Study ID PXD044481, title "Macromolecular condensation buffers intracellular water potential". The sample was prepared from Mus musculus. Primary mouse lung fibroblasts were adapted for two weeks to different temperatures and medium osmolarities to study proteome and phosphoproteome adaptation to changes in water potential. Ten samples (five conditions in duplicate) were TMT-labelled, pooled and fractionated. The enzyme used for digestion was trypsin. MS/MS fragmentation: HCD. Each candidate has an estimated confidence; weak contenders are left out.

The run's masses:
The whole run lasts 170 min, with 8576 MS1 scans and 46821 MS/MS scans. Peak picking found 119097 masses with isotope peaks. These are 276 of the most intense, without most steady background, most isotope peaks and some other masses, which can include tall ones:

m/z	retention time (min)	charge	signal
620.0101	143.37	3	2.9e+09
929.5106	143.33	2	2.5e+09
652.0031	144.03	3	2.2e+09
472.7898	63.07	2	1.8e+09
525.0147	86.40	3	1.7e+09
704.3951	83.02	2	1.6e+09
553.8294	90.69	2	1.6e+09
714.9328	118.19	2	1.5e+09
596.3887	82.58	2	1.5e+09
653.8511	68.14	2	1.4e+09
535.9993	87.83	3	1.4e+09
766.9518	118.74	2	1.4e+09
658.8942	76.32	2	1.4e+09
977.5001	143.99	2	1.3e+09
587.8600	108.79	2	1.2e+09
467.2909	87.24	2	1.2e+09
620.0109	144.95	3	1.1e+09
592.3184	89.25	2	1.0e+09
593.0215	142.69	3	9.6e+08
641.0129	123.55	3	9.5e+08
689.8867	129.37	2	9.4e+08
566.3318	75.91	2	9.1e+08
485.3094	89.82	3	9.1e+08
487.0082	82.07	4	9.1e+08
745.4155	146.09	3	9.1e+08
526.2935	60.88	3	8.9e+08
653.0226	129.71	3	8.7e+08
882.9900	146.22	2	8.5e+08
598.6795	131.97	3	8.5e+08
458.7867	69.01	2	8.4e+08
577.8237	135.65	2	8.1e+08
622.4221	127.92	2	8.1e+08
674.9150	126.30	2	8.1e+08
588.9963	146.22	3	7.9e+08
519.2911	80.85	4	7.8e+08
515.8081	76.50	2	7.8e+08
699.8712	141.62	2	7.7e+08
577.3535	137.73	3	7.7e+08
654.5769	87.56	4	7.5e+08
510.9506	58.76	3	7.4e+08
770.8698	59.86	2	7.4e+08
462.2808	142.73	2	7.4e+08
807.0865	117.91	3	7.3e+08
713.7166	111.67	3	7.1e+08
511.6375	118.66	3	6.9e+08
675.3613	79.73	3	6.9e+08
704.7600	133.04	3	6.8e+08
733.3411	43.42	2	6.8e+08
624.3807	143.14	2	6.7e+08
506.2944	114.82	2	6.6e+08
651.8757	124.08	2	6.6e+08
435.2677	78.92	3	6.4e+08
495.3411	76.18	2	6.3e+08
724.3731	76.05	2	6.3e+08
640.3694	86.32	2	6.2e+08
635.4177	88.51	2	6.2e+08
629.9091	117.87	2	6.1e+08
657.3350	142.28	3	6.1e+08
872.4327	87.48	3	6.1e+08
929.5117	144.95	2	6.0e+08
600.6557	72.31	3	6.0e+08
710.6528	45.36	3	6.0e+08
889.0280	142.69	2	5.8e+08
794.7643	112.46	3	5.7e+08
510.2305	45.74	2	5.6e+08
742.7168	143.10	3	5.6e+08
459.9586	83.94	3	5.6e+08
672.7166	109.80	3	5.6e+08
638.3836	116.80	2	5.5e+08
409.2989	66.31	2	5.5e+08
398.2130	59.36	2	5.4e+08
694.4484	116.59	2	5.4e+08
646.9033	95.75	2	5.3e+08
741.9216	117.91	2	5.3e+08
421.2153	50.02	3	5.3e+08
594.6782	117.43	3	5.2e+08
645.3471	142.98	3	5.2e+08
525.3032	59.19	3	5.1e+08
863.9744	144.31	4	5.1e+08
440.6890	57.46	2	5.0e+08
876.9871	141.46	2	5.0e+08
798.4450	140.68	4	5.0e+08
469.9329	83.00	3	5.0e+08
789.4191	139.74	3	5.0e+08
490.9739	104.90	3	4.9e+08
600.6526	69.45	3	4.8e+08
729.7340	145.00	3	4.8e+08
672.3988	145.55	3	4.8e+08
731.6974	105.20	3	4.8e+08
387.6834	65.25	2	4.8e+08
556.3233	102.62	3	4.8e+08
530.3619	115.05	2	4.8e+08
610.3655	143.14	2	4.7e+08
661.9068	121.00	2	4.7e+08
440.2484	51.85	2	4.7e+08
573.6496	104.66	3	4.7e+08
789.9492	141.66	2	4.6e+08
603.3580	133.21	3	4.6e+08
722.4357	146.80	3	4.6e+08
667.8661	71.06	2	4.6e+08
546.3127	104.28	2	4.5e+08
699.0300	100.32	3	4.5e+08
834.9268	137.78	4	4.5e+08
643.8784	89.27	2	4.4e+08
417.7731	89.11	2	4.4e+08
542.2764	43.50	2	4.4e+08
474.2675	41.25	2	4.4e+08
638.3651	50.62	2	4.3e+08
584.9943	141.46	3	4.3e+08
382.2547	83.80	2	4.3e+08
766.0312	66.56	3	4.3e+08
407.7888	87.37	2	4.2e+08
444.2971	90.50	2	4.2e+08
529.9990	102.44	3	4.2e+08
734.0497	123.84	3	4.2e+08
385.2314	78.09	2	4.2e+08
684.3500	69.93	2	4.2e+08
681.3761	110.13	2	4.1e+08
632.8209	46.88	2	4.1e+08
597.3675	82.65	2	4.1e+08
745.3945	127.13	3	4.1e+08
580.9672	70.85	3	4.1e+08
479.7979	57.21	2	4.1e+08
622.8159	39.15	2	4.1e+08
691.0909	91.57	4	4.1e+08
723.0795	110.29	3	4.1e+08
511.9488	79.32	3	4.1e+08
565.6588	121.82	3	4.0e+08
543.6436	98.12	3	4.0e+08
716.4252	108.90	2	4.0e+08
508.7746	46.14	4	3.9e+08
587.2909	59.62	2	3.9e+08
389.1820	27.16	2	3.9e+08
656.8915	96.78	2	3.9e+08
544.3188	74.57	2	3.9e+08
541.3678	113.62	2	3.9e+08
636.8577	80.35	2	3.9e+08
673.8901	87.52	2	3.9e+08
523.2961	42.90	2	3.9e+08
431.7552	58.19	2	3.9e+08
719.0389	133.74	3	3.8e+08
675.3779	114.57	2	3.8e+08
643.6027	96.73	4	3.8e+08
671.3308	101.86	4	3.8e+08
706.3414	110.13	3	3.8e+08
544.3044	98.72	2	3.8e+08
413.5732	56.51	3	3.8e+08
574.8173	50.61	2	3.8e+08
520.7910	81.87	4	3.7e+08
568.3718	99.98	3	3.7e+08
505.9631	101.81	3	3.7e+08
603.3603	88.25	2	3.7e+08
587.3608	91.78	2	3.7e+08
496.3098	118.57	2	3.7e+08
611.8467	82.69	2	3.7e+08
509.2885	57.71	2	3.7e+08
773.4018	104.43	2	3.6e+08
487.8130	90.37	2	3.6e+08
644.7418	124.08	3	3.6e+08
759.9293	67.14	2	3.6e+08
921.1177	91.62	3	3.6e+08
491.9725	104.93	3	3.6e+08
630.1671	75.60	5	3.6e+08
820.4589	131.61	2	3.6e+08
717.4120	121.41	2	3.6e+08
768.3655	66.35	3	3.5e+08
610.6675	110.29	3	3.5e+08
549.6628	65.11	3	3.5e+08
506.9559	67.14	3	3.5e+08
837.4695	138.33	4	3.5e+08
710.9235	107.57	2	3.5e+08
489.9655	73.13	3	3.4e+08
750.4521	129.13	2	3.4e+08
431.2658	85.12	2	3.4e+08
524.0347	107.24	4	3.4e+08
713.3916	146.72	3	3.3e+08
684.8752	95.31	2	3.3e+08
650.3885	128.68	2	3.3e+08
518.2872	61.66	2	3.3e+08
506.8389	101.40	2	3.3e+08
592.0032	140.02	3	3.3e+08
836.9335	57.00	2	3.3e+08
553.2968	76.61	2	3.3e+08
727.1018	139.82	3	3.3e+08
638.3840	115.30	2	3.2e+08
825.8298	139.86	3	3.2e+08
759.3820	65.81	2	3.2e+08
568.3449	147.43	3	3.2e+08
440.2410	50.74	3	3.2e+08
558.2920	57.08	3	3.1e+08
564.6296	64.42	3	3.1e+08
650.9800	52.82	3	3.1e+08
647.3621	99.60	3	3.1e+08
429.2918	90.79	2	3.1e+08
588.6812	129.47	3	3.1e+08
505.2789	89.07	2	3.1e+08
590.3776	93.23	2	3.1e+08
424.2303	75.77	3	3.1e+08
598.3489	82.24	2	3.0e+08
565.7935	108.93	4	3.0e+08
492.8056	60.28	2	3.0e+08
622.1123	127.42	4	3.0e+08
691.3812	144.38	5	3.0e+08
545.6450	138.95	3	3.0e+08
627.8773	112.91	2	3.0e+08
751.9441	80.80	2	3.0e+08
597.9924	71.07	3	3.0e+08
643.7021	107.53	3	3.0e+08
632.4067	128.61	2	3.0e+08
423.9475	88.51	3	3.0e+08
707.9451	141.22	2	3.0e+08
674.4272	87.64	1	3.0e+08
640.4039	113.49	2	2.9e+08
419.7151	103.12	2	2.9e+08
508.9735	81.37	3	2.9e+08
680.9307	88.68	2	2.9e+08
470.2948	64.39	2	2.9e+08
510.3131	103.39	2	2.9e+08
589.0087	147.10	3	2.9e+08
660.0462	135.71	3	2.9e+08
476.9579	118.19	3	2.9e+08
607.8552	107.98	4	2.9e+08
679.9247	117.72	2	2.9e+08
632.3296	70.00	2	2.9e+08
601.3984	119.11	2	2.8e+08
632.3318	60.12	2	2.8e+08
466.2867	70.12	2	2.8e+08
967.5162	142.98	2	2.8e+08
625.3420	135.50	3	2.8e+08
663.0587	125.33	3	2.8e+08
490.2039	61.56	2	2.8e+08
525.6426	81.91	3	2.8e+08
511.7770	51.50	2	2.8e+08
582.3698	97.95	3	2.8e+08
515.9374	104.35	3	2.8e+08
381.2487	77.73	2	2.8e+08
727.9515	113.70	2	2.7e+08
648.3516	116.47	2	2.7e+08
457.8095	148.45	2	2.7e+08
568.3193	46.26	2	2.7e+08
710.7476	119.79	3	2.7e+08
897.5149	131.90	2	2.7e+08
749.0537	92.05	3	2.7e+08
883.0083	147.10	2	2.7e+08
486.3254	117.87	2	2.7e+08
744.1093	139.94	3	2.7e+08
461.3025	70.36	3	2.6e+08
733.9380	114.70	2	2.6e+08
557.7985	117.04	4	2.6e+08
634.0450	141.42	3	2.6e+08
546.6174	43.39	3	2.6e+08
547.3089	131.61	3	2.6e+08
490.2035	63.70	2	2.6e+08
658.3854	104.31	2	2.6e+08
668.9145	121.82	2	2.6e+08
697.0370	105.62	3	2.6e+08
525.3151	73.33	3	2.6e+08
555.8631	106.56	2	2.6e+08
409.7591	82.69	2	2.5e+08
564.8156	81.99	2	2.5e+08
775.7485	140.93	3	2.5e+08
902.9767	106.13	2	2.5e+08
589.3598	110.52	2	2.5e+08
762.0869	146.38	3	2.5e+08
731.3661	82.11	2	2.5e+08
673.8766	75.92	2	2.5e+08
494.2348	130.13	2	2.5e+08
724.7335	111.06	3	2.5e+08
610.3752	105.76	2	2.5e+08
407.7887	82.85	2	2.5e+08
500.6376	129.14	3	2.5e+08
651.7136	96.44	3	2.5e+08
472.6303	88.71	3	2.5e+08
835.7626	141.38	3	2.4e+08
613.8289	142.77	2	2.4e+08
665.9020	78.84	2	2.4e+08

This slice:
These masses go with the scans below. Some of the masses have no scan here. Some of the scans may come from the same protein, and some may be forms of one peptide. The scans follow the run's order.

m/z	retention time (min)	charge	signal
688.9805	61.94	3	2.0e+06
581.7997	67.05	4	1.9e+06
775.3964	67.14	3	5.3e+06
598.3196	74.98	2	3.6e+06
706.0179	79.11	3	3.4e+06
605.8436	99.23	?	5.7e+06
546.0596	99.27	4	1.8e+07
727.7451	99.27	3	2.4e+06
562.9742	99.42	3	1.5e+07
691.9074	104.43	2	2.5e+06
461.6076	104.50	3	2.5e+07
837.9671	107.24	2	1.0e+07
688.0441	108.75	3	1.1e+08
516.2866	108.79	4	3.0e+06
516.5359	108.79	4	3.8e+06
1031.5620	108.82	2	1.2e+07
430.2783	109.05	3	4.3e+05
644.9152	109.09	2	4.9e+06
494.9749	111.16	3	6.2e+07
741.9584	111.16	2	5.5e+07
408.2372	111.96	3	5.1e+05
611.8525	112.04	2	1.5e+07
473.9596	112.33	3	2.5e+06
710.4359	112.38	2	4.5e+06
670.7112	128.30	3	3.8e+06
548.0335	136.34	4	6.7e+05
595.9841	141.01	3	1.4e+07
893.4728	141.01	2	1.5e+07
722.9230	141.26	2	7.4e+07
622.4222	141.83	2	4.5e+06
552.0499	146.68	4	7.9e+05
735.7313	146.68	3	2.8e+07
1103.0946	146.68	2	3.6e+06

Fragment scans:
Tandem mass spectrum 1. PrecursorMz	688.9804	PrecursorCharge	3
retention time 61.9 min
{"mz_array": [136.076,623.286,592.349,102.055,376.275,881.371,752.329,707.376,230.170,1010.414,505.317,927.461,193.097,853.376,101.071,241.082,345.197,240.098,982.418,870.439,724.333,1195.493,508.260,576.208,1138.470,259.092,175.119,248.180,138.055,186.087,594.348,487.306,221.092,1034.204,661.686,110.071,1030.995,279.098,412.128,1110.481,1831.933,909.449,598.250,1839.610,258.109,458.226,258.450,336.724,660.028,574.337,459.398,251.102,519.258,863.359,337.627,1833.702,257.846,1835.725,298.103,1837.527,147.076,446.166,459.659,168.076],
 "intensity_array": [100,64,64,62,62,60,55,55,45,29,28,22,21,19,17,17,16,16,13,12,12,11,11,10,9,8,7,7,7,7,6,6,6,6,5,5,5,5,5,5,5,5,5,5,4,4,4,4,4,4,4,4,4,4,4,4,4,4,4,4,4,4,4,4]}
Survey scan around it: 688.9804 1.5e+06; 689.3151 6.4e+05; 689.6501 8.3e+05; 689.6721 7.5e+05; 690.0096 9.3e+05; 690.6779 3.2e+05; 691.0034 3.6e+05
Proposed peptide: (+229.16)-DYDEEEQGYDSEK(+229.16) (high, 99%)
From: Serine and arginine-rich splicing factor 11 (Srsf11, E9Q6E5)
Peak annotations:
101.071	imm. Q
102.055	imm. E
136.076	imm. Y
186.087	QG internal
193.097	GY-CO internal
221.092	GY internal
230.170	cleaved tag
240.098	EQ-H2O internal
241.082	EE-H2O internal
251.102	YD-CO internal
258.109	EQ internal
259.092	EE internal
279.098	YD internal
345.197	b1
376.275	y1
487.306	y2-H2O
505.317	y2
508.260	b2
519.258	y7-H2O++
574.337	y3-H2O
592.349	y3
623.286	b3
707.376	y4
724.333	a4
752.329	b4
853.376	a5
863.359	b5-H2O
870.439	y5
881.371	b5
909.449	y6-H2O
927.461	y6
982.418	a6
1010.414	b6
1110.481	a7
1138.470	b7
1195.493	b8

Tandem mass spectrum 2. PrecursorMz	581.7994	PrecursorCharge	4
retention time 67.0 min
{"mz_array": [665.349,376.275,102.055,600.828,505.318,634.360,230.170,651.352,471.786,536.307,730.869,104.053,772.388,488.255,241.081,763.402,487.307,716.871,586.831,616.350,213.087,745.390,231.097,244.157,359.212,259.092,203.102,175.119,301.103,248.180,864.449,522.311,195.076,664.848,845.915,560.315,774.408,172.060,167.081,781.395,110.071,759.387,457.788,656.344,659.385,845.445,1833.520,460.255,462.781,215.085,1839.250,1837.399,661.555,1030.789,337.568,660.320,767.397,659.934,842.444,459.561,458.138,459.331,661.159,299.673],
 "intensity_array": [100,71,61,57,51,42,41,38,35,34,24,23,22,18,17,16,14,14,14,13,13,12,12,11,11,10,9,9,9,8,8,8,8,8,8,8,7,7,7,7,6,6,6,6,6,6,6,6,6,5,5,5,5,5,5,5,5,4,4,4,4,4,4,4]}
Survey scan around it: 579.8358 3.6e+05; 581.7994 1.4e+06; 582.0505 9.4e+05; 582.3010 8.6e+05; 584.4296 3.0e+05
Proposed peptide: (+229.16)-EEPK(+229.16)EEEMTEEEK(+229.16) (high, 99%)
From: Transcription elongation regulator 1 (Tcerg1, Q8CGF7)
Peak annotations:
102.055	imm. E
104.053	imm. M
203.102	TE-CO internal
213.087	TE-H2O internal
230.170	cleaved tag
231.097	TE internal
241.081	EE-H2O internal
244.157	y2-H2O++
259.092	EE internal
359.212	b1
376.275	y1
460.255	a2
462.781	b4-H2O++
471.786	b4++
487.307	y2-H2O
488.255	b2
505.318	y2
536.307	b5++
600.828	b6++
616.350	y3-H2O
634.360	y3
656.344	b7-H2O++
665.349	b7++
730.869	b8++
745.390	y4-H2O
763.402	y4
772.388	b9-H2O++
781.395	b9++
842.444	PK(+229.16)EEE internal
845.915	b10++
864.449	y5

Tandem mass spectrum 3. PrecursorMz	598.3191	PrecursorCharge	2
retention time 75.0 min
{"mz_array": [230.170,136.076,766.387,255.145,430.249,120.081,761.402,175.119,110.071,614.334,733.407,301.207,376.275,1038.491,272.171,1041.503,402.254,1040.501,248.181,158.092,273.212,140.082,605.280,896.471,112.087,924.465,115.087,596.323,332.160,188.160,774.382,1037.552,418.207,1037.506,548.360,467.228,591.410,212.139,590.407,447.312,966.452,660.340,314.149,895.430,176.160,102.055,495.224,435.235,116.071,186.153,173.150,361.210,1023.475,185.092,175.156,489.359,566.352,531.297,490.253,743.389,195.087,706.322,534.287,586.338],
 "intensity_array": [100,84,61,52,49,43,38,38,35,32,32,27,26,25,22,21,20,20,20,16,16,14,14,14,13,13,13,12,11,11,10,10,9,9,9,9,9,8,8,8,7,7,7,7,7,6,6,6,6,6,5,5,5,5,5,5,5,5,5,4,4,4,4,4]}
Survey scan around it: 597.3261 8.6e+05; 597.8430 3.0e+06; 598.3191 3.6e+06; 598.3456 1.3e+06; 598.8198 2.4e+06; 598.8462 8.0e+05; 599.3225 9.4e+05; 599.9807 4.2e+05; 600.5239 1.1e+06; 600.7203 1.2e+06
Proposed peptide: (+229.16)-AEPSFYPR (high, 99%)
From: Nucleolar protein 11 (Nol11, Q8BJW5)
Peak annotations:
102.055	imm. E
112.087	imm. R-NH3
120.081	imm. F
136.076	imm. Y
158.092	y1-NH3
175.119	y1
185.092	PS internal
230.170	cleaved tag
255.145	y2-NH3
272.171	y2
273.212	a1
301.207	b1
314.149	PSF-H2O internal
332.160	PSF internal
402.254	a2
418.207	y3-NH3
430.249	b2
435.235	y3
495.224	PSFY internal
586.338	a4
596.323	b4-H2O
614.334	b4
733.407	a5
743.389	b5-H2O
761.402	b5
766.387	y6
895.430	y7
896.471	a6
924.465	b6

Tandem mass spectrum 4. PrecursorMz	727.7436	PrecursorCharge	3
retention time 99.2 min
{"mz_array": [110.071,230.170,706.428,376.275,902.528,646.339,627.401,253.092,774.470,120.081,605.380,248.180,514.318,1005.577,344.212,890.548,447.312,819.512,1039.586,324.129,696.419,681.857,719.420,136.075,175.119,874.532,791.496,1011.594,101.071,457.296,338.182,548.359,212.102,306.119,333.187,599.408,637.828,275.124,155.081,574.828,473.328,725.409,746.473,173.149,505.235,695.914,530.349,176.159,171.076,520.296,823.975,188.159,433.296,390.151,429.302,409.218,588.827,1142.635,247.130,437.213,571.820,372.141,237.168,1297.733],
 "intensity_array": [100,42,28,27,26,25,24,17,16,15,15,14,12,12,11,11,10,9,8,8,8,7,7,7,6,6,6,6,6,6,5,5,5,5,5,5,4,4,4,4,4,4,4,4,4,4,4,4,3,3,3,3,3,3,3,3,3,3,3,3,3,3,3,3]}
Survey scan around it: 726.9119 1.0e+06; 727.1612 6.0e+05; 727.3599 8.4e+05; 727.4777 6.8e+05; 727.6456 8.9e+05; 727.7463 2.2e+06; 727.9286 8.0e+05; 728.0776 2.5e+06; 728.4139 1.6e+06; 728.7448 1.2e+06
Proposed peptide: (+229.16)-NLGLFQHHDAITGTAK(+229.16) (high, 99%)
From: Alpha-mannosidase 2 (Man2a1, P27046)
Peak annotations:
101.071	imm. Q
110.071	imm. H
120.081	imm. F
230.170	cleaved tag
247.130	HH-CO internal
253.092	HD internal
275.124	HH internal
324.129	HDA internal
344.212	b1
376.275	y1
390.151	HHD internal
429.302	a2
437.213	HDAI internal
447.312	y2
457.296	b2
514.318	b3
520.296	b7++
530.349	y3-H2O
548.359	y3
571.820	y9++
588.827	b8++
599.408	a4
605.380	y4
627.401	b4
637.828	b9-NH3++
646.339	b9++
681.857	b10++
706.428	y5
746.473	a5
774.470	b5
819.512	y6
874.532	a6
890.548	y7
902.528	b6
1005.577	y8
1011.594	a7
1039.586	b7
1142.635	y9

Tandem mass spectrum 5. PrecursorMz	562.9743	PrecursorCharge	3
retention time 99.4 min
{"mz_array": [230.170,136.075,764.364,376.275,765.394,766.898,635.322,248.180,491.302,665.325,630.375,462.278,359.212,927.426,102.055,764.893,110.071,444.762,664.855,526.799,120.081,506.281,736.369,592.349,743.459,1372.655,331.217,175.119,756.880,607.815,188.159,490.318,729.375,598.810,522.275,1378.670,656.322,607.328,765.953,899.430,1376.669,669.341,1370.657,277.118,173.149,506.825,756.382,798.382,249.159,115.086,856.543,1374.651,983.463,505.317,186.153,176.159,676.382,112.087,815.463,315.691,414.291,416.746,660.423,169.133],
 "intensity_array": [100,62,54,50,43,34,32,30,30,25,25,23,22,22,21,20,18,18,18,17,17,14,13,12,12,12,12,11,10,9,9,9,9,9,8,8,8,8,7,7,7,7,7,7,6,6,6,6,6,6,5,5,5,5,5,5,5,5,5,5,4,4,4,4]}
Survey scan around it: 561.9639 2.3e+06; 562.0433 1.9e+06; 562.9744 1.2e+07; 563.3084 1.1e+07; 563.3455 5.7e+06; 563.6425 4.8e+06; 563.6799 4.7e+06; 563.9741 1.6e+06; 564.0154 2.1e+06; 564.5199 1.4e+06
Proposed peptide: (+229.16)-EFEEYIRDK(+229.16) (high, 99%)
From: Transcription elongation regulator 1 (Tcerg1, Q8CGF7)
Peak annotations:
102.055	imm. E
112.087	imm. R-NH3
120.081	imm. F
136.075	imm. Y
230.170	cleaved tag
277.118	FE internal
315.691	y3-NH3++
331.217	a1
359.212	b1
376.275	y1
462.278	y5++
491.302	y2
506.281	b2
526.799	y6++
598.810	b7++
607.328	a3
630.375	y3-NH3
635.322	b3
656.322	b8++
664.855	y8++
736.369	a4
743.459	y4-NH3
764.364	b4
899.430	a5
927.426	b5

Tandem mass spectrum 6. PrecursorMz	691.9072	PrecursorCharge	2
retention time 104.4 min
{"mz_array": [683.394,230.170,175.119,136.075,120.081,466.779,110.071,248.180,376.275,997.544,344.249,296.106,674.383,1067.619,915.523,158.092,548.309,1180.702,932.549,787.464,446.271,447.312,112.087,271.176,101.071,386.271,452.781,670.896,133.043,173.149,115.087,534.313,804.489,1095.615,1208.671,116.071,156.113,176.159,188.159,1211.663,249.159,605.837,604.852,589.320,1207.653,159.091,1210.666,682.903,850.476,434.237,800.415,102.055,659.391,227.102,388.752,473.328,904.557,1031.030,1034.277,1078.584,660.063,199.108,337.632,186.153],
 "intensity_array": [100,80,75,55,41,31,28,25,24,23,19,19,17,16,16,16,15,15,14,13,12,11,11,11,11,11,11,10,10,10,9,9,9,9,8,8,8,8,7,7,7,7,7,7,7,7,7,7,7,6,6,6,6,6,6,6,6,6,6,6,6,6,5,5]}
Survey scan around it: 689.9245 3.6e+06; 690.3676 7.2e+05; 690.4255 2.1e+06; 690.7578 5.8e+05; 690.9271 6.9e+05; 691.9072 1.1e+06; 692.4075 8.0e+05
Proposed peptide: (+229.16)-RFTGLQYLR (high, 99%)
From: Lumican (Lum, P51885)
Peak annotations:
101.071	imm. Q
112.087	imm. R-NH3
120.081	imm. F
136.075	imm. Y
158.092	y1-NH3
175.119	y1
230.170	cleaved tag
271.176	y2-NH3
386.271	b1
434.237	y3-NH3
466.779	b6++
548.309	b7++
604.852	b8++
674.383	b4-NH3
682.903	parent-H2O++
683.394	parent-NH3++
787.464	b5-NH3
804.489	b5
850.476	y7
904.557	a6
915.523	b6-NH3
932.549	b6
997.544	y8
1067.619	a7
1078.584	b7-NH3
1095.615	b7

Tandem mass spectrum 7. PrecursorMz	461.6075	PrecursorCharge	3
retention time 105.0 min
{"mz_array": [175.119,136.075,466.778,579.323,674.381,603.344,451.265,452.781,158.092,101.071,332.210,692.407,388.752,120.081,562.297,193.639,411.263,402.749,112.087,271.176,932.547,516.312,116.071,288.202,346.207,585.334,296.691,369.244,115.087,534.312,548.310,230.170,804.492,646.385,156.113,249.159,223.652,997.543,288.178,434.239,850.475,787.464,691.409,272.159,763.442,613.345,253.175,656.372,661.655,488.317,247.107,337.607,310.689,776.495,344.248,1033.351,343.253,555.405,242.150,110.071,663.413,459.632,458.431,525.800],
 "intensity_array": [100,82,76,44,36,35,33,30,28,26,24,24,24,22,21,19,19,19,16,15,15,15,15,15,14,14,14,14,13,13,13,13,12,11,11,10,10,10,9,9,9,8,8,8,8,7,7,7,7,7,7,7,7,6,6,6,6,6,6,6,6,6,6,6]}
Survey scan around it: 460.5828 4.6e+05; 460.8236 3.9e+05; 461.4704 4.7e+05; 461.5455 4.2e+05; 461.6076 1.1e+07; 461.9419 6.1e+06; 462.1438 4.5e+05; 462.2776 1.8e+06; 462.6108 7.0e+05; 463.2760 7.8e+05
The same neutral mass as scan 6, in a different charge state. Shared peaks include that scan's b5, b6, b6++, b7++, y1, y7 and y8.
Proposed peptide: (+229.16)-RFTGLQYLR (high, 99%)
From: Lumican (Lum, P51885)
Peak annotations:
101.071	imm. Q
112.087	imm. R-NH3
120.081	imm. F
136.075	imm. Y
158.092	y1-NH3
175.119	y1
193.639	b1++
230.170	cleaved tag
242.150	LQ internal
271.176	y2-NH3
272.159	TGL internal
288.202	y2
346.207	b4++
402.749	b5++
434.239	y3-NH3
451.265	y3
466.778	b6++
516.312	b2-NH3
548.310	b7++
562.297	y4-NH3
579.323	y4
663.413	a4
674.381	b4-NH3
691.409	b4
692.407	y5
776.495	a5
787.464	b5-NH3
804.492	b5
850.475	y7
932.547	b6
997.543	y8

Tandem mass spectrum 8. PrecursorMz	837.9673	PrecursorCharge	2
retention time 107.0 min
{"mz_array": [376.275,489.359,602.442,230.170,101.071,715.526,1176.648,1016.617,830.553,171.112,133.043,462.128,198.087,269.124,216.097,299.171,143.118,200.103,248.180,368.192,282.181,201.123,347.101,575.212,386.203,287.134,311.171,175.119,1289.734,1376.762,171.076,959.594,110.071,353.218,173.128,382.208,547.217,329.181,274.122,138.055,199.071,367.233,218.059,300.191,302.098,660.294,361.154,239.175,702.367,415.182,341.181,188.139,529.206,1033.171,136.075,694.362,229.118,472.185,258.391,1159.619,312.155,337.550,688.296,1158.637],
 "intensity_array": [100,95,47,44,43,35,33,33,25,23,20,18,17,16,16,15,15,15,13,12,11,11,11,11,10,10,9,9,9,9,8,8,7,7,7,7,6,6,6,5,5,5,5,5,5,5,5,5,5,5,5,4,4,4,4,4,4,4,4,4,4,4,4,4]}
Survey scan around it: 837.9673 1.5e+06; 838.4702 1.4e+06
Proposed peptide: VAQSLC(+57.02)GEDLIIK(+229.16) (high, 99%)
From: TAR DNA-binding protein 43 (Tardbp, Q921F2)
Peak annotations:
101.071	imm. Q
133.043	imm. C(cam)
143.118	a2
171.112	b2
173.128	SL-CO internal
198.087	QS-H2O internal
200.103	AQ internal
201.123	SL internal
216.097	QS internal
218.059	C(+57.02)G internal
229.118	DL internal
230.170	cleaved tag
269.124	AQS-H2O internal
274.122	LC(+57.02) internal
287.134	AQS internal
299.171	b3
302.098	GED internal
311.171	QSL-H2O internal
329.181	QSL internal
347.101	C(+57.02)GE internal
361.154	SLC(+57.02) internal
368.192	b4-H2O
376.275	y1
386.203	b4
415.182	GEDL internal
462.128	C(+57.02)GED internal
489.359	y2
602.442	y3
715.526	y4
830.553	y5
959.594	y6
1016.617	y7
1158.637	y8-H2O
1159.619	y8-NH3
1176.648	y8
1289.734	y9
1376.762	y10

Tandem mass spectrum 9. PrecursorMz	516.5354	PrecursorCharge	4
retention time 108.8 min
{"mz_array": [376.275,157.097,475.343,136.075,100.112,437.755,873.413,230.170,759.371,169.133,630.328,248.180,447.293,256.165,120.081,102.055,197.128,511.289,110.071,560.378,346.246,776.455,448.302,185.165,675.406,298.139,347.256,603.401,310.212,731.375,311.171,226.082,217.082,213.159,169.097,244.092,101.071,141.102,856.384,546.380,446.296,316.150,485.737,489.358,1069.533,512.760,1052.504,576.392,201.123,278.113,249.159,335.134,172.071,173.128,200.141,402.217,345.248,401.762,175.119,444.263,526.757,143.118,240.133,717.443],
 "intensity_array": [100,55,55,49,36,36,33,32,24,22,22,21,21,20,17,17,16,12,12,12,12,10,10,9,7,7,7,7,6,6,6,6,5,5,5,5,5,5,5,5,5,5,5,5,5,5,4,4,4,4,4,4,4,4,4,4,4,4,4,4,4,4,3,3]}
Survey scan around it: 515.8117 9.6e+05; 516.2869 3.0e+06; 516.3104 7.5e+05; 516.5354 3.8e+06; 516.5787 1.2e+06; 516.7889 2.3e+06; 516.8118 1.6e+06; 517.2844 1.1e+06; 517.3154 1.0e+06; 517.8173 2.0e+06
Proposed peptide: (+229.16)-DGDLENPVLYNGAVK(+229.16) picked at isotope +1 (high, 98%)
From: Endoplasmic reticulum resident protein 29 (Erp29, P57759)
Peak annotations:
102.055	imm. E
136.075	imm. Y
230.170	cleaved tag
310.212	PVL internal
311.171	NPV internal
335.134	YNG internal
376.275	y1
402.217	b2
475.343	y2
546.380	y3
603.401	y4
630.328	b4
717.443	y5
731.375	a5
759.371	b5
856.384	b6-NH3
873.413	b6
1052.504	b8-NH3
1069.533	b8

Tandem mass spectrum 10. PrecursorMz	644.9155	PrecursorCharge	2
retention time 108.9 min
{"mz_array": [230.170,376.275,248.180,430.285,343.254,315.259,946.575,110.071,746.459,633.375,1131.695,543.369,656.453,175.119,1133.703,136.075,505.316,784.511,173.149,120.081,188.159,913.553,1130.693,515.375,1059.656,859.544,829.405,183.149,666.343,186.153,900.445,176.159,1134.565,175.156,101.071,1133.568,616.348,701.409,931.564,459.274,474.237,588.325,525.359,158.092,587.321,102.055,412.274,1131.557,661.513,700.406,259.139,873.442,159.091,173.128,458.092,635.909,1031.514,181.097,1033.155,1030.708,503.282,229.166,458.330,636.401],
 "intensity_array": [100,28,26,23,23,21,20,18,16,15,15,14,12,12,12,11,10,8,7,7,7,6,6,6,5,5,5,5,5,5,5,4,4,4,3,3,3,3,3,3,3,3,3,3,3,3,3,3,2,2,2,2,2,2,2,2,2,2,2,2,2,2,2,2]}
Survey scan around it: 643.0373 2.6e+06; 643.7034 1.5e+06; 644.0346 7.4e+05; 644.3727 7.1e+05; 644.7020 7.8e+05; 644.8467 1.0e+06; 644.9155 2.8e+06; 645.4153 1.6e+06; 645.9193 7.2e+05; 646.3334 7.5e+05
Proposed peptide: (+229.16)-LSILQEK(+229.16) (fairly high, 85%); or (+229.16)-ISILQEK(+229.16) (very low, 5%); or (+229.16)-LSLLQEK(+229.16) (very low, 5%)
From: Alpha-mannosidase 2 (Man2a1, P27046) (or a close relative)
Peak annotations for the leading candidate:
101.071	imm. Q
102.055	imm. E
230.170	cleaved tag
315.259	a1
343.254	b1
376.275	y1
412.274	b2-H2O
430.285	b2
505.316	y2
515.375	a3
525.359	b3-H2O
543.369	b3
616.348	y3-NH3
633.375	y3
635.909	parent-H2O++
636.401	parent-NH3++
656.453	b4
746.459	y4
784.511	b5
859.544	y5
913.553	b6
946.575	y6

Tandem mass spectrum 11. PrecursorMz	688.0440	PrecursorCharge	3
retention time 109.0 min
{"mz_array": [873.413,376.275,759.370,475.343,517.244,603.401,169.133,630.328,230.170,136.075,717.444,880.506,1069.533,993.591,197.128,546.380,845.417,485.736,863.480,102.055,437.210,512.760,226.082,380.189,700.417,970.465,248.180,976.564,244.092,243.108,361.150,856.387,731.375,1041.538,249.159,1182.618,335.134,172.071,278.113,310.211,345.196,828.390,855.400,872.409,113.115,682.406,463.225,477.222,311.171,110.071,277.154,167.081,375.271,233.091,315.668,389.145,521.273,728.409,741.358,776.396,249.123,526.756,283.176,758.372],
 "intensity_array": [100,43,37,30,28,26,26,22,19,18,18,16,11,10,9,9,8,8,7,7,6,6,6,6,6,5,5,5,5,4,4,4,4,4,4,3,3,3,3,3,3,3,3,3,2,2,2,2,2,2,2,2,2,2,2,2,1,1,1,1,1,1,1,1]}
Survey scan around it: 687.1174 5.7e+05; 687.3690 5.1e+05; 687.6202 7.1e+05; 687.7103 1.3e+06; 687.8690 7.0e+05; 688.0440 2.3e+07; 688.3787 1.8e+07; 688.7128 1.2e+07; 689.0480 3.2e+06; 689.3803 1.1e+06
Proposed peptide: (+229.16)-DGDLENPVLYNGAVK(+229.16) (high, 99%)
From: Endoplasmic reticulum resident protein 29 (Erp29, P57759)
Peak annotations:
102.055	imm. E
136.075	imm. Y
169.133	PV-CO internal
172.071	NG internal
197.128	PV internal
226.082	EN-H2O internal
230.170	cleaved tag
243.108	NGA internal
244.092	EN internal
249.159	LY-CO internal
277.154	LY internal
278.113	YN internal
310.211	PVL internal
311.171	NPV internal
335.134	YNG internal
345.196	b1
376.275	y1
475.343	y2
517.244	b3
546.380	y3
603.401	y4
630.328	b4
700.417	y5-NH3
717.444	y5
731.375	a5
741.358	b5-H2O
759.370	b5
845.417	a6
855.400	b6-H2O
856.387	b6-NH3
863.480	y6-NH3
873.413	b6
880.506	y6
970.465	b7
976.564	y7-NH3
993.591	y7
1041.538	a8
1069.533	b8
1182.618	b9

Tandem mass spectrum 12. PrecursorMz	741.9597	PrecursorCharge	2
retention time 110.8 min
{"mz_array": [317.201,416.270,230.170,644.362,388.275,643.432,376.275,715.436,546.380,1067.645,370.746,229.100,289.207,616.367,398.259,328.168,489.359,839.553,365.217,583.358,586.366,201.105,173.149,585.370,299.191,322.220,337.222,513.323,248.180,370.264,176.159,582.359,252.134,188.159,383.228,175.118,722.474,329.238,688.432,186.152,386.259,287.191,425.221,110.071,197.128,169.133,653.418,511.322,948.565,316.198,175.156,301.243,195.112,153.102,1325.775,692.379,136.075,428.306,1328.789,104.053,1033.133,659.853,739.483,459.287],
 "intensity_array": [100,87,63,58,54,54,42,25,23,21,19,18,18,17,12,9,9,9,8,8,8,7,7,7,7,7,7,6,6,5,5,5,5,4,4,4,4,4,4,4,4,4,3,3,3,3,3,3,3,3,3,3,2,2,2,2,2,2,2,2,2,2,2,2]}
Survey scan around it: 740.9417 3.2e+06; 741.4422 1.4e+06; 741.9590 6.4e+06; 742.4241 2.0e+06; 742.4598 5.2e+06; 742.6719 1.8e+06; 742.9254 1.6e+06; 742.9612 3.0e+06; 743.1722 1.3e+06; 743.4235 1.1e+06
Proposed peptide: (+229.16)-SVPMVPPGIK(+229.16) (high, 99%)
From: Lumican (Lum, P51885)
Peak annotations:
104.053	imm. M
169.133	VP-CO internal
195.112	PP internal
197.128	VP internal
201.105	PM-CO internal
229.100	PM internal
230.170	cleaved tag
252.134	PPG internal
289.207	a1
317.201	b1
328.168	VPM internal
365.217	PPGI internal
370.746	y5++
376.275	y1
388.275	a2
398.259	b2-H2O
416.270	b2
425.221	PMVP internal
489.359	y2
513.323	b3
546.380	y3
616.367	a4
643.432	y4
644.362	b4
839.553	y6
1067.645	y8

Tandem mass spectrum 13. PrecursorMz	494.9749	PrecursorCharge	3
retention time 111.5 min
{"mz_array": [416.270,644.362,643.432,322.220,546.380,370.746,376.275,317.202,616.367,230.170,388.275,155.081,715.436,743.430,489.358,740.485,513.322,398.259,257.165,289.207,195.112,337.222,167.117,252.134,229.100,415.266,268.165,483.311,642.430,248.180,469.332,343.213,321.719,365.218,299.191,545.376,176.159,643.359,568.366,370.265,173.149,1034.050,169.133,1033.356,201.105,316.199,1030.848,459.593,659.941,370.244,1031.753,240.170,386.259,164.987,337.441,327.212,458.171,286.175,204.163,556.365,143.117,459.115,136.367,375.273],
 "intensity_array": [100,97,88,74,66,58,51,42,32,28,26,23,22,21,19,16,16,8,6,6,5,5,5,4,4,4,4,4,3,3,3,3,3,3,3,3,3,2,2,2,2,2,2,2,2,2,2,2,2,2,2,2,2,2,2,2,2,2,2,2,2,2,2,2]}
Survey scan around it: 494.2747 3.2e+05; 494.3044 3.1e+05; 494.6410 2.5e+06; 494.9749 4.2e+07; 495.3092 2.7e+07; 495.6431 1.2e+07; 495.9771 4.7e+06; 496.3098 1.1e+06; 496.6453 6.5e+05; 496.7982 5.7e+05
The same neutral mass as scan 12, in a different charge state. The peaks in common include that scan's b2, b3, b4, y1, y2, y3, y4 and y5++.
Proposed peptide: (+229.16)-SVPMVPPGIK(+229.16) (high, 99%)
From: Lumican (Lum, P51885)
Peak annotations:
155.081	PG internal
167.117	PP-CO internal
195.112	PP internal
201.105	PM-CO internal
229.100	PM internal
230.170	cleaved tag
252.134	PPG internal
268.165	PGI internal
289.207	a1
317.202	b1
322.220	y4++
365.218	PPGI internal
370.746	y5++
376.275	y1
388.275	a2
398.259	b2-H2O
416.270	b2
489.358	y2
513.322	b3
546.380	y3
616.367	a4
643.432	y4
644.362	b4
715.436	a5
740.485	y5
743.430	b5

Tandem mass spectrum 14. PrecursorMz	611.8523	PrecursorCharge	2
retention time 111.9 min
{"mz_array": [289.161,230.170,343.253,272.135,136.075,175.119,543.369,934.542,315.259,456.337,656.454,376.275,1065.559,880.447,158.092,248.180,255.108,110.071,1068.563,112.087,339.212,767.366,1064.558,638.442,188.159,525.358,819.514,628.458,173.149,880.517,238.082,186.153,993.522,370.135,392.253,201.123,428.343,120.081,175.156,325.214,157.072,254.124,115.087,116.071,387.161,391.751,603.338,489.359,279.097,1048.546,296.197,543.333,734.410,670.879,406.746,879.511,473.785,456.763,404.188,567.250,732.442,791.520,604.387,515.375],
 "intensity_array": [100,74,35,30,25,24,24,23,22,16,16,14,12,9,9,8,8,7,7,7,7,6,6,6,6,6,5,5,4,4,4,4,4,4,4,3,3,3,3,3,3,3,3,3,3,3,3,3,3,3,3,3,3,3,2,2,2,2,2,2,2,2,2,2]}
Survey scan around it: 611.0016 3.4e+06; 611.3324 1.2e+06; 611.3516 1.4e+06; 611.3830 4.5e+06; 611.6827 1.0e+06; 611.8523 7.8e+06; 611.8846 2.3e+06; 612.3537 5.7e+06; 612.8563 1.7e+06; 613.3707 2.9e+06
Proposed peptide: (+229.16)-LLSLYDNR (high, 99%)
From: Slit homolog 3 protein (Slit3, Q9WVB4)
Peak annotations:
112.087	imm. R-NH3
136.075	imm. Y
158.092	y1-NH3
175.119	y1
201.123	LS internal
230.170	cleaved tag
272.135	y2-NH3
279.097	YD internal
289.161	y2
315.259	a1
343.253	b1
387.161	y3-NH3
404.188	y3
428.343	a2
456.337	b2
515.375	a3
525.358	b3-H2O
543.369	b3
567.250	y4
603.338	parent-NH3++
628.458	a4
638.442	b4-H2O
656.454	b4
767.366	y6
791.520	a5
819.514	b5
880.447	y7
934.542	b6

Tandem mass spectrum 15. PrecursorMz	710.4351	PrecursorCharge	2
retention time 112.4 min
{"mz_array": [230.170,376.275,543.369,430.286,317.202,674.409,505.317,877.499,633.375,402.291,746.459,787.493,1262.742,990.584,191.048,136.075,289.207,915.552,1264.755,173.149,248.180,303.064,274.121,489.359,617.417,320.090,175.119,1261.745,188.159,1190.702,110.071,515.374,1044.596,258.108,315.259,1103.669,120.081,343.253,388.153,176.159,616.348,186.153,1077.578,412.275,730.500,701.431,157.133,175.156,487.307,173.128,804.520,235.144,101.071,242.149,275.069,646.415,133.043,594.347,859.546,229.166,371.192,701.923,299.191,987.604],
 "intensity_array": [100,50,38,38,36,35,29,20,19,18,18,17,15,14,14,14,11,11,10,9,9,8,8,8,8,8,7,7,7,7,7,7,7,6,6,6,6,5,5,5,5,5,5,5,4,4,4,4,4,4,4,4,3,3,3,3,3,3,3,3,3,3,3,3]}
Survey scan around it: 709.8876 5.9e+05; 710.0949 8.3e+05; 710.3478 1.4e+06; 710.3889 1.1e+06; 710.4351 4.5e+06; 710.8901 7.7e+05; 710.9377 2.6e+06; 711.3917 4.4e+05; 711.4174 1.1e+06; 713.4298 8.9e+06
Proposed peptide: (+229.16)-SIIMLQEK(+229.16) (high, 99%)
From: CRK SH3-binding GNRP (Rapgef1, Q3UHC1)
Peak annotations:
101.071	imm. Q
230.170	cleaved tag
242.149	LQ internal
258.108	QE internal
289.207	a1
317.202	b1
371.192	LQE internal
376.275	y1
402.291	a2
412.275	b2-H2O
430.286	b2
487.307	y2-H2O
505.317	y2
515.374	a3
543.369	b3
616.348	y3-NH3
633.375	y3
646.415	a4
674.409	b4
701.431	parent-H2O++
701.923	parent-NH3++
746.459	y4
787.493	b5
877.499	y5
915.552	b6
990.584	y6
1044.596	b7
1103.669	y7

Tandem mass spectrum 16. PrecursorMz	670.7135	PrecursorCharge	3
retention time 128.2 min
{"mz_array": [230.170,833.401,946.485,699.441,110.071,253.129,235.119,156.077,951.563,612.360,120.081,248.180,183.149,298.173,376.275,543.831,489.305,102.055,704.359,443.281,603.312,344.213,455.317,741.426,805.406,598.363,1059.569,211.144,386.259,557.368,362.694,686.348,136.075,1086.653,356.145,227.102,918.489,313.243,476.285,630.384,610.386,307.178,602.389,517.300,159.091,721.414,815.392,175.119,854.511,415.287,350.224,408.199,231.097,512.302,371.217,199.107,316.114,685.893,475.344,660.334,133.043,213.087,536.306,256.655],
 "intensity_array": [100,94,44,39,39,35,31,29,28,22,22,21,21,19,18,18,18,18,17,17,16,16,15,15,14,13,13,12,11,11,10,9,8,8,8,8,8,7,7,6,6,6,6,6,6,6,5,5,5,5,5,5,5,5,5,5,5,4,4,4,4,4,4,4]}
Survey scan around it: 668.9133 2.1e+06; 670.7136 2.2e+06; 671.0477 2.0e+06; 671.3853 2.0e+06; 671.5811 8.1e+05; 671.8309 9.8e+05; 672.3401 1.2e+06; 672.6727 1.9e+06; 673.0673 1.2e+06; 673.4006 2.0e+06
Proposed peptide: (+229.16)-NVC(+57.02)TELLPIMK(+229.16)PH (high, 99%)
From: Carbonyl reductase [NADPH] 3 (Cbr3, Q8K354)
Peak annotations:
102.055	imm. E
110.071	imm. H
133.043	imm. C(cam)
156.077	y1
183.149	LP-CO internal
211.144	LP internal
213.087	TE-H2O internal
230.170	cleaved tag
231.097	TE internal
235.119	y2-H2O
253.129	y2
344.213	b1
371.217	y4++
415.287	a2
443.281	b2
455.317	K(+229.16)P internal
476.285	y6++
489.305	MK(+229.16) internal
602.389	IMK(+229.16) internal
603.312	b3
610.386	y3
686.348	b4-H2O
699.441	PIMK(+229.16) internal
704.359	b4
741.426	y4
805.406	a5
815.392	b5-H2O
833.401	b5
854.511	y5
918.489	a6
946.485	b6
951.563	y6
1059.569	b7

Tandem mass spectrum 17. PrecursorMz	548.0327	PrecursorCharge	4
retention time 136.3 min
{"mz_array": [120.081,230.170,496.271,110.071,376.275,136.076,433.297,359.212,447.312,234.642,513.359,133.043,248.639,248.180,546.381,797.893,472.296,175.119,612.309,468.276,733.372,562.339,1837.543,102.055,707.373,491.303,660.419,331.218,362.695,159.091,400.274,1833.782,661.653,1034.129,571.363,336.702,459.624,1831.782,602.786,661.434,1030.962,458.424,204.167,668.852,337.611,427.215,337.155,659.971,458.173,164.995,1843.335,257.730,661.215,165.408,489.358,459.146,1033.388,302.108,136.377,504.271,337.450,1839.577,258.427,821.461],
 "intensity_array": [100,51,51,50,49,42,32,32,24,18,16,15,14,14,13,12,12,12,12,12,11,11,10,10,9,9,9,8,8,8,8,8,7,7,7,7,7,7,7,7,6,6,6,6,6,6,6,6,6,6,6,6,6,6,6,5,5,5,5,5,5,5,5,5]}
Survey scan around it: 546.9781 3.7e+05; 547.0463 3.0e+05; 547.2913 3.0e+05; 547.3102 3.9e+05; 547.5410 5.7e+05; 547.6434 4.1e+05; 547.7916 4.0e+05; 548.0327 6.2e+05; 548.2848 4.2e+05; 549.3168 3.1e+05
Proposed peptide: (+229.16)-EHVEEISELFYDAK(+229.16) with a sodium ion in place of a proton (+21.982 Da) (unlocalised) (fairly high, 90%)
From: RuvB-like 1 (Ruvbl1, P60122)
Peak annotations:
102.055	imm. E
110.071	imm. H
120.081	imm. F
136.076	imm. Y
230.170	cleaved tag
248.639	b2++
331.218	a1
359.212	b1
362.695	b4++
376.275	y1
427.215	b5++
447.312	y2
468.276	a2
496.271	b2
562.339	y3
602.786	b8++
612.309	y8++
668.852	y9++
733.372	y10++
797.893	y11++

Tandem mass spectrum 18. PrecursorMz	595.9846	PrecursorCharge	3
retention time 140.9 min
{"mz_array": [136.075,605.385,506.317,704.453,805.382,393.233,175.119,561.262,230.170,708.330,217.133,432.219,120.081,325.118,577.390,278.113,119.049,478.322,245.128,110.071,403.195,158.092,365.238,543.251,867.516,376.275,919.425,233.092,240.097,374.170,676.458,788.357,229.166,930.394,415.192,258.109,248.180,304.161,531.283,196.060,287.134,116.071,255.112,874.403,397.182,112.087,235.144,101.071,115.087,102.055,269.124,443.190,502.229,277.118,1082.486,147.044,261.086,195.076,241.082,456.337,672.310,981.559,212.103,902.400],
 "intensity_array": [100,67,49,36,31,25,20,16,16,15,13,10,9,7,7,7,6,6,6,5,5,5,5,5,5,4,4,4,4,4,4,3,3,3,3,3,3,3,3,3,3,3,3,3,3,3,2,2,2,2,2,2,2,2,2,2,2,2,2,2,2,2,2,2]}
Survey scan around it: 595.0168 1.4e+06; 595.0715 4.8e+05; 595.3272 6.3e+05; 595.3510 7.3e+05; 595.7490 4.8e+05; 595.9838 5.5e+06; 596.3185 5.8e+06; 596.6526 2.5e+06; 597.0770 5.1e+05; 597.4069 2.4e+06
Proposed peptide: (+229.16)-YLVVYNPFEQER (high, 99%)
From: Alpha-mannosidase 2 (Man2a1, P27046)
Peak annotations:
101.071	imm. Q
102.055	imm. E
112.087	imm. R-NH3
120.081	imm. F
136.075	imm. Y
158.092	y1-NH3
175.119	y1
212.103	NP internal
217.133	PF-CO internal
230.170	cleaved tag
240.097	EQ-H2O internal
245.128	PF internal
258.109	EQ internal
277.118	FE internal
278.113	YN internal
287.134	y2-NH3
304.161	y2
365.238	a1
374.170	PFE internal
393.233	b1
403.195	y6++
415.192	y3-NH3
432.219	y3
478.322	a2
502.229	PFEQ internal
506.317	b2
543.251	y4-H2O
561.262	y4
577.390	a3
605.385	b3
676.458	a4
704.453	b4
708.330	y5
788.357	y6-NH3
805.382	y6
867.516	b5
902.400	y7-NH3
919.425	y7
981.559	b6
1082.486	y8

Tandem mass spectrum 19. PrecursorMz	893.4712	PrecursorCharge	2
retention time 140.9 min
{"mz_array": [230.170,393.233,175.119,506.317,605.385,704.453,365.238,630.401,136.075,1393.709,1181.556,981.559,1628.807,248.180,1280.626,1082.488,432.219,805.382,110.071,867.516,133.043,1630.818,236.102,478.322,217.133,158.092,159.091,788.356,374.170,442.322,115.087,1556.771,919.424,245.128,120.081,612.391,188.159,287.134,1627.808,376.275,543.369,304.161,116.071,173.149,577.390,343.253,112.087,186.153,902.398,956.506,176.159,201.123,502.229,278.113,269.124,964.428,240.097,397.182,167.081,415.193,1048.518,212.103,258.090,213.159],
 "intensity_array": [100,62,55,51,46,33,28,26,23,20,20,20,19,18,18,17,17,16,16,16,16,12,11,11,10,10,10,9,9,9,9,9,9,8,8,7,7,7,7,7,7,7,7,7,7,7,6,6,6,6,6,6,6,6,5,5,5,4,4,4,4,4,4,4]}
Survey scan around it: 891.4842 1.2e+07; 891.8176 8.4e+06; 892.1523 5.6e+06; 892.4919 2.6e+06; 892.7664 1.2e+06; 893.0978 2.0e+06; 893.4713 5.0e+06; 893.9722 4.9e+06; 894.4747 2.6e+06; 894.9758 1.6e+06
The same neutral mass as scan 18, in a different charge state and at about the same time. Shared peaks include that scan's b5, b6, y1, y2, y3, y6, y7 and y8.
Proposed peptide: (+229.16)-YLVVYNPFEQER (high, 99%)
From: Alpha-mannosidase 2 (Man2a1, P27046)
Peak annotations:
112.087	imm. R-NH3
120.081	imm. F
136.075	imm. Y
158.092	y1-NH3
175.119	y1
212.103	NP internal
213.159	LV internal
217.133	PF-CO internal
230.170	cleaved tag
245.128	PF internal
278.113	YN internal
287.134	y2-NH3
304.161	y2
365.238	a1
374.170	PFE internal
393.233	b1
415.193	y3-NH3
432.219	y3
478.322	a2
502.229	PFEQ internal
506.317	b2
577.390	a3
605.385	b3
704.453	b4
788.356	y6-NH3
805.382	y6
867.516	b5
902.398	y7-NH3
919.424	y7
981.559	b6
1082.488	y8
1181.556	y9
1280.626	y10
1393.709	y11

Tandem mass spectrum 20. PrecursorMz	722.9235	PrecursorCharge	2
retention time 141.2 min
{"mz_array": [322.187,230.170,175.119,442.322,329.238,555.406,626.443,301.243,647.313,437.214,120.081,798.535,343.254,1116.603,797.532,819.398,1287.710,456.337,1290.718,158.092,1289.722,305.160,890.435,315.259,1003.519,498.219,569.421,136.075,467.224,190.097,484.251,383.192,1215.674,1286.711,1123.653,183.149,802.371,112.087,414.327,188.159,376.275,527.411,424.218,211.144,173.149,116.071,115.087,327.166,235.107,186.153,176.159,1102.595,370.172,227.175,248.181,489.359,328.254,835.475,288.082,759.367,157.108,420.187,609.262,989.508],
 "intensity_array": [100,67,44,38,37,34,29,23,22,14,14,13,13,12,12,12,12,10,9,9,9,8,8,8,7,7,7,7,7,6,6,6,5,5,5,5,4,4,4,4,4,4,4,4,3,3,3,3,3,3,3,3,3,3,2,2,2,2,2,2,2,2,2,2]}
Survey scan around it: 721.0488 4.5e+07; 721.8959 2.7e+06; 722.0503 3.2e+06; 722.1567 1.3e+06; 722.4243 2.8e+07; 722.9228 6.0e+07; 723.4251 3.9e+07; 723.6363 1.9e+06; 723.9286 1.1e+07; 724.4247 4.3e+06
Proposed peptide: (+229.16)-VLLAPLGDDFR (high, 99%)
From: Alpha-mannosidase 2 (Man2a1, P27046)
Peak annotations:
112.087	imm. R-NH3
120.081	imm. F
157.108	y1-H2O
158.092	y1-NH3
175.119	y1
183.149	PL-CO internal
211.144	PL internal
227.175	LL internal
230.170	cleaved tag
288.082	GDD internal
301.243	a1
305.160	y2-NH3
322.187	y2
329.238	b1
383.192	PLGD internal
414.327	a2
420.187	y3-NH3
437.214	y3
442.322	b2
498.219	PLGDD internal
527.411	a3
555.406	b3
609.262	y5
626.443	b4
802.371	y7-NH3
819.398	y7
890.435	y8
1003.519	y9
1116.603	y10
1123.653	b9

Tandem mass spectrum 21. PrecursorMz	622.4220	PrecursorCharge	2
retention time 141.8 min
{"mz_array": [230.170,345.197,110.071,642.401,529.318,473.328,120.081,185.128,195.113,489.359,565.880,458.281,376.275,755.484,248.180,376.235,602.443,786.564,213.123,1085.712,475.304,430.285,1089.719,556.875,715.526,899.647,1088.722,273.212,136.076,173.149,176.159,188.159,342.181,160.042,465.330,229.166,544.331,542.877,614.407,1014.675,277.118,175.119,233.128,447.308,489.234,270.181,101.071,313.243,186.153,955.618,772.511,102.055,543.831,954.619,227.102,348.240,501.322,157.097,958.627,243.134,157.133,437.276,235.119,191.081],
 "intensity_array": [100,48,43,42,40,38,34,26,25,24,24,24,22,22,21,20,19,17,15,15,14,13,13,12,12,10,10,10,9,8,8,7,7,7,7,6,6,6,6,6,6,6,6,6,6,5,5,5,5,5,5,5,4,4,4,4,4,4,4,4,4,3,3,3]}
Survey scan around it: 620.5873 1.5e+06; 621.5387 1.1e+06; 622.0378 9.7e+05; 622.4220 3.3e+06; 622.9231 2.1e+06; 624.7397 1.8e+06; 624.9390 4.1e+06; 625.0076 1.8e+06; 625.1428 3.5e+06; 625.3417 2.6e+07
Proposed peptide: (+229.16)-LDALLIK(+229.16) (low, 40%); or (+229.16)-LDLALIK(+229.16) (very low, 20%); or (+229.16)-DLLALIK(+229.16) (very low, 10%)
Peak annotations for the leading candidate:
230.170	cleaved tag
376.275	y1
430.285	a2
458.281	b2
489.359	y2
501.322	a3
529.318	b3
602.443	y3
614.407	a4
642.401	b4
715.526	y4
755.484	b5
786.564	y5

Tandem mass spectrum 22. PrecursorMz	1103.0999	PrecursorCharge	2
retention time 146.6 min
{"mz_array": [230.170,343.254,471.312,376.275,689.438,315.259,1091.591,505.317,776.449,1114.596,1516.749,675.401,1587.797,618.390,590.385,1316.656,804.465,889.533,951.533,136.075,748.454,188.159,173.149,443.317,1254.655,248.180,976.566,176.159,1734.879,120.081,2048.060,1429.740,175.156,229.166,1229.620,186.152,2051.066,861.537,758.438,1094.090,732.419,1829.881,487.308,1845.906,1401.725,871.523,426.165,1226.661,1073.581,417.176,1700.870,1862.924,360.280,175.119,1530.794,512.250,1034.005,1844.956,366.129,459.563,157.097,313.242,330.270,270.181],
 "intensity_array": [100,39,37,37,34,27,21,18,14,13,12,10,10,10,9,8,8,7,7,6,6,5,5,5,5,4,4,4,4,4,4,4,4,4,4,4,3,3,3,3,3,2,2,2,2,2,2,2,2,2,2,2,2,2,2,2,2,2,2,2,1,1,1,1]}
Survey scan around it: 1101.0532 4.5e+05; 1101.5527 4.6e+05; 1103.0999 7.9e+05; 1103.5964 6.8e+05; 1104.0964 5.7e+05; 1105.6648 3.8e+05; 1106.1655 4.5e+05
Proposed peptide: (+229.16)-IQFGTLSDYFDALEK(+229.16) (high, 99%)
From: Alpha-mannosidase 2 (Man2a1, P27046)
Peak annotations:
120.081	imm. F
136.075	imm. Y
230.170	cleaved tag
315.259	a1
343.254	b1
366.129	SDY internal
376.275	y1
426.165	DYF internal
443.317	a2
471.312	b2
487.308	y2-H2O
505.317	y2
590.385	a3
675.401	b4
689.438	y4
748.454	a5
758.438	b5-H2O
776.449	b5
804.465	y5
861.537	a6
871.523	b6-H2O
889.533	b6
951.533	y6
976.566	b7
1073.581	b8-H2O
1091.591	b8
1094.090	parent-H2O++
1114.596	y7
1226.661	a9
1229.620	y8
1254.655	b9
1316.656	y9
1401.725	b10
1429.740	y10
1516.749	b11
1530.794	y11
1587.797	b12
1700.870	b13
1734.879	y13
1845.906	y14-NH3
1862.924	y14

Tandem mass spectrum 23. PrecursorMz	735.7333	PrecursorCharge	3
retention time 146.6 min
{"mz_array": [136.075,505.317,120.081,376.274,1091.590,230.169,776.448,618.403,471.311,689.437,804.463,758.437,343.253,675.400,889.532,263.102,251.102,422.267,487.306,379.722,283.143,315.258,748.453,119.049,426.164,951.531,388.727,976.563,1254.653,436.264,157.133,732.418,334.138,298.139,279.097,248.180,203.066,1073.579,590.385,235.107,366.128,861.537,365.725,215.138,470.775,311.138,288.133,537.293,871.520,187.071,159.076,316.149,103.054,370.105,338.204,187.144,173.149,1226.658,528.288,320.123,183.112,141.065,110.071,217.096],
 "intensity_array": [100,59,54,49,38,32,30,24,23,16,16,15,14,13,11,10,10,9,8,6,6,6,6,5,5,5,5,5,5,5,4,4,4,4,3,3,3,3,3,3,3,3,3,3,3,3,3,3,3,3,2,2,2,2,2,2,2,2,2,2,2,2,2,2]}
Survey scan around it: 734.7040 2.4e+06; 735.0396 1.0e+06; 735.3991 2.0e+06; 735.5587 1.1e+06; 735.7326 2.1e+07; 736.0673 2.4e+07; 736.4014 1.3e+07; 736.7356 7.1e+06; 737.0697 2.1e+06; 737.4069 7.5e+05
The same neutral mass as scan 22, in a different charge state and at about the same time. The peaks in common include scan 22's b7, b8, b9, y1, y2, y4, y5 and y6.
Proposed peptide: (+229.16)-IQFGTLSDYFDALEK(+229.16) (high, 99%)
From: Alpha-mannosidase 2 (Man2a1, P27046)
Peak annotations:
120.081	imm. F
136.075	imm. Y
141.065	GT-H2O internal
159.076	GT internal
187.071	DA internal
187.144	TL-CO internal
203.066	SD internal
215.138	TL internal
230.169	cleaved tag
235.107	FD-CO internal
251.102	DY-CO internal
263.102	FD internal
279.097	DY internal
283.143	YF-CO internal
298.139	LSD-H2O internal
311.138	YF internal
315.258	a1
316.149	LSD internal
334.138	FDA internal
343.253	b1
366.128	SDY internal
376.274	y1
426.164	DYF internal
471.311	b2
487.306	y2-H2O
505.317	y2
590.385	a3
618.403	y3
675.400	b4
689.437	y4
748.453	a5
758.437	b5-H2O
776.448	b5
804.463	y5
861.537	a6
871.520	b6-H2O
889.532	b6
951.531	y6
976.563	b7
1073.579	b8-H2O
1091.590	b8
1226.658	a9
1254.653	b9

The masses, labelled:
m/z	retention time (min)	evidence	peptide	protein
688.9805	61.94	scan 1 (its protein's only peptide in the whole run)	(+229.16)-DYDEEEQGYDSEK(+229.16)	Srsf11 (rests on one peptide)
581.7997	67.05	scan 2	(+229.16)-EEPK(+229.16)EEEMTEEEK(+229.16)	Tcerg1
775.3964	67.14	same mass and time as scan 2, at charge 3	(+229.16)-EEPK(+229.16)EEEMTEEEK(+229.16)	Tcerg1
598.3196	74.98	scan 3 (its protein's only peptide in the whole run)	(+229.16)-AEPSFYPR	Nol11 (rests on one peptide)
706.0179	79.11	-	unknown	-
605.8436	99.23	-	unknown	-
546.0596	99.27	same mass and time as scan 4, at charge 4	(+229.16)-NLGLFQHHDAITGTAK(+229.16)	Man2a1
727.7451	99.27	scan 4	(+229.16)-NLGLFQHHDAITGTAK(+229.16)	Man2a1
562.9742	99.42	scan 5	(+229.16)-EFEEYIRDK(+229.16)	Tcerg1
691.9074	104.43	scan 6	(+229.16)-RFTGLQYLR	Lum
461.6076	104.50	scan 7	(+229.16)-RFTGLQYLR	Lum
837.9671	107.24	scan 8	VAQSLC(+57.02)GEDLIIK(+229.16)	Tardbp
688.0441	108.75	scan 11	(+229.16)-DGDLENPVLYNGAVK(+229.16)	Erp29
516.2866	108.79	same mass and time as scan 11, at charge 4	(+229.16)-DGDLENPVLYNGAVK(+229.16)	Erp29
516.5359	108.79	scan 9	(+229.16)-DGDLENPVLYNGAVK(+229.16) picked at isotope +1	Erp29
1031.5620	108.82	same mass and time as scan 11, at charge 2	(+229.16)-DGDLENPVLYNGAVK(+229.16)	Erp29
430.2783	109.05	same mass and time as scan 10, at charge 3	(+229.16)-LSILQEK(+229.16)	Man2a1 (or a close relative)
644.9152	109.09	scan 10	(+229.16)-LSILQEK(+229.16)	Man2a1 (or a close relative)
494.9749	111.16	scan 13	(+229.16)-SVPMVPPGIK(+229.16)	Lum
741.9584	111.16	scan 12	(+229.16)-SVPMVPPGIK(+229.16)	Lum
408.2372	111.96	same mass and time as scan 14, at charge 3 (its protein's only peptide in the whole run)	(+229.16)-LLSLYDNR	Slit3 (rests on one peptide)
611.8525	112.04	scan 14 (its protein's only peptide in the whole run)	(+229.16)-LLSLYDNR	Slit3 (rests on one peptide)
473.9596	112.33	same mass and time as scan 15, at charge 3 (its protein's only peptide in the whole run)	(+229.16)-SIIMLQEK(+229.16)	Rapgef1 (rests on one peptide)
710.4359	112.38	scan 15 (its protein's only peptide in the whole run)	(+229.16)-SIIMLQEK(+229.16)	Rapgef1 (rests on one peptide)
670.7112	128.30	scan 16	(+229.16)-NVC(+57.02)TELLPIMK(+229.16)PH	Cbr3
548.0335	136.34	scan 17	(+229.16)-EHVEEISELFYDAK(+229.16) with a sodium ion in place of a proton (+21.982 Da) (unlocalised)	Ruvbl1
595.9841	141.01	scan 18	(+229.16)-YLVVYNPFEQER	Man2a1
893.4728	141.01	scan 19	(+229.16)-YLVVYNPFEQER	Man2a1
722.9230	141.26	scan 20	(+229.16)-VLLAPLGDDFR	Man2a1
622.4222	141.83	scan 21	(+229.16)-LDALLIK(+229.16) (only a guess)	-
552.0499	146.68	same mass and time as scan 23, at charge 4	(+229.16)-IQFGTLSDYFDALEK(+229.16)	Man2a1
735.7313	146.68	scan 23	(+229.16)-IQFGTLSDYFDALEK(+229.16)	Man2a1
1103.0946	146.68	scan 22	(+229.16)-IQFGTLSDYFDALEK(+229.16)	Man2a1

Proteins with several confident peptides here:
- Scans 2 and 5: 2 peptides of Transcription elongation regulator 1 (Tcerg1, Q8CGF7). These scans cover residues 506-518 and 1005-1013 of its 1100 residues.
- Scans 4, 10, 18, 19, 20, 22 and 23: 5 peptides of Alpha-mannosidase 2 (Man2a1, P27046). These scans cover residues 48-54, 417-427, 458-472, 561-576 and 649-660 of its 1150 residues. 1 of the peptides could also come from a close relative.
- Scans 6, 7, 12 and 13: 2 peptides of Lumican (Lum, P51885). These scans cover residues 60-69 and 227-235 of its 338 residues.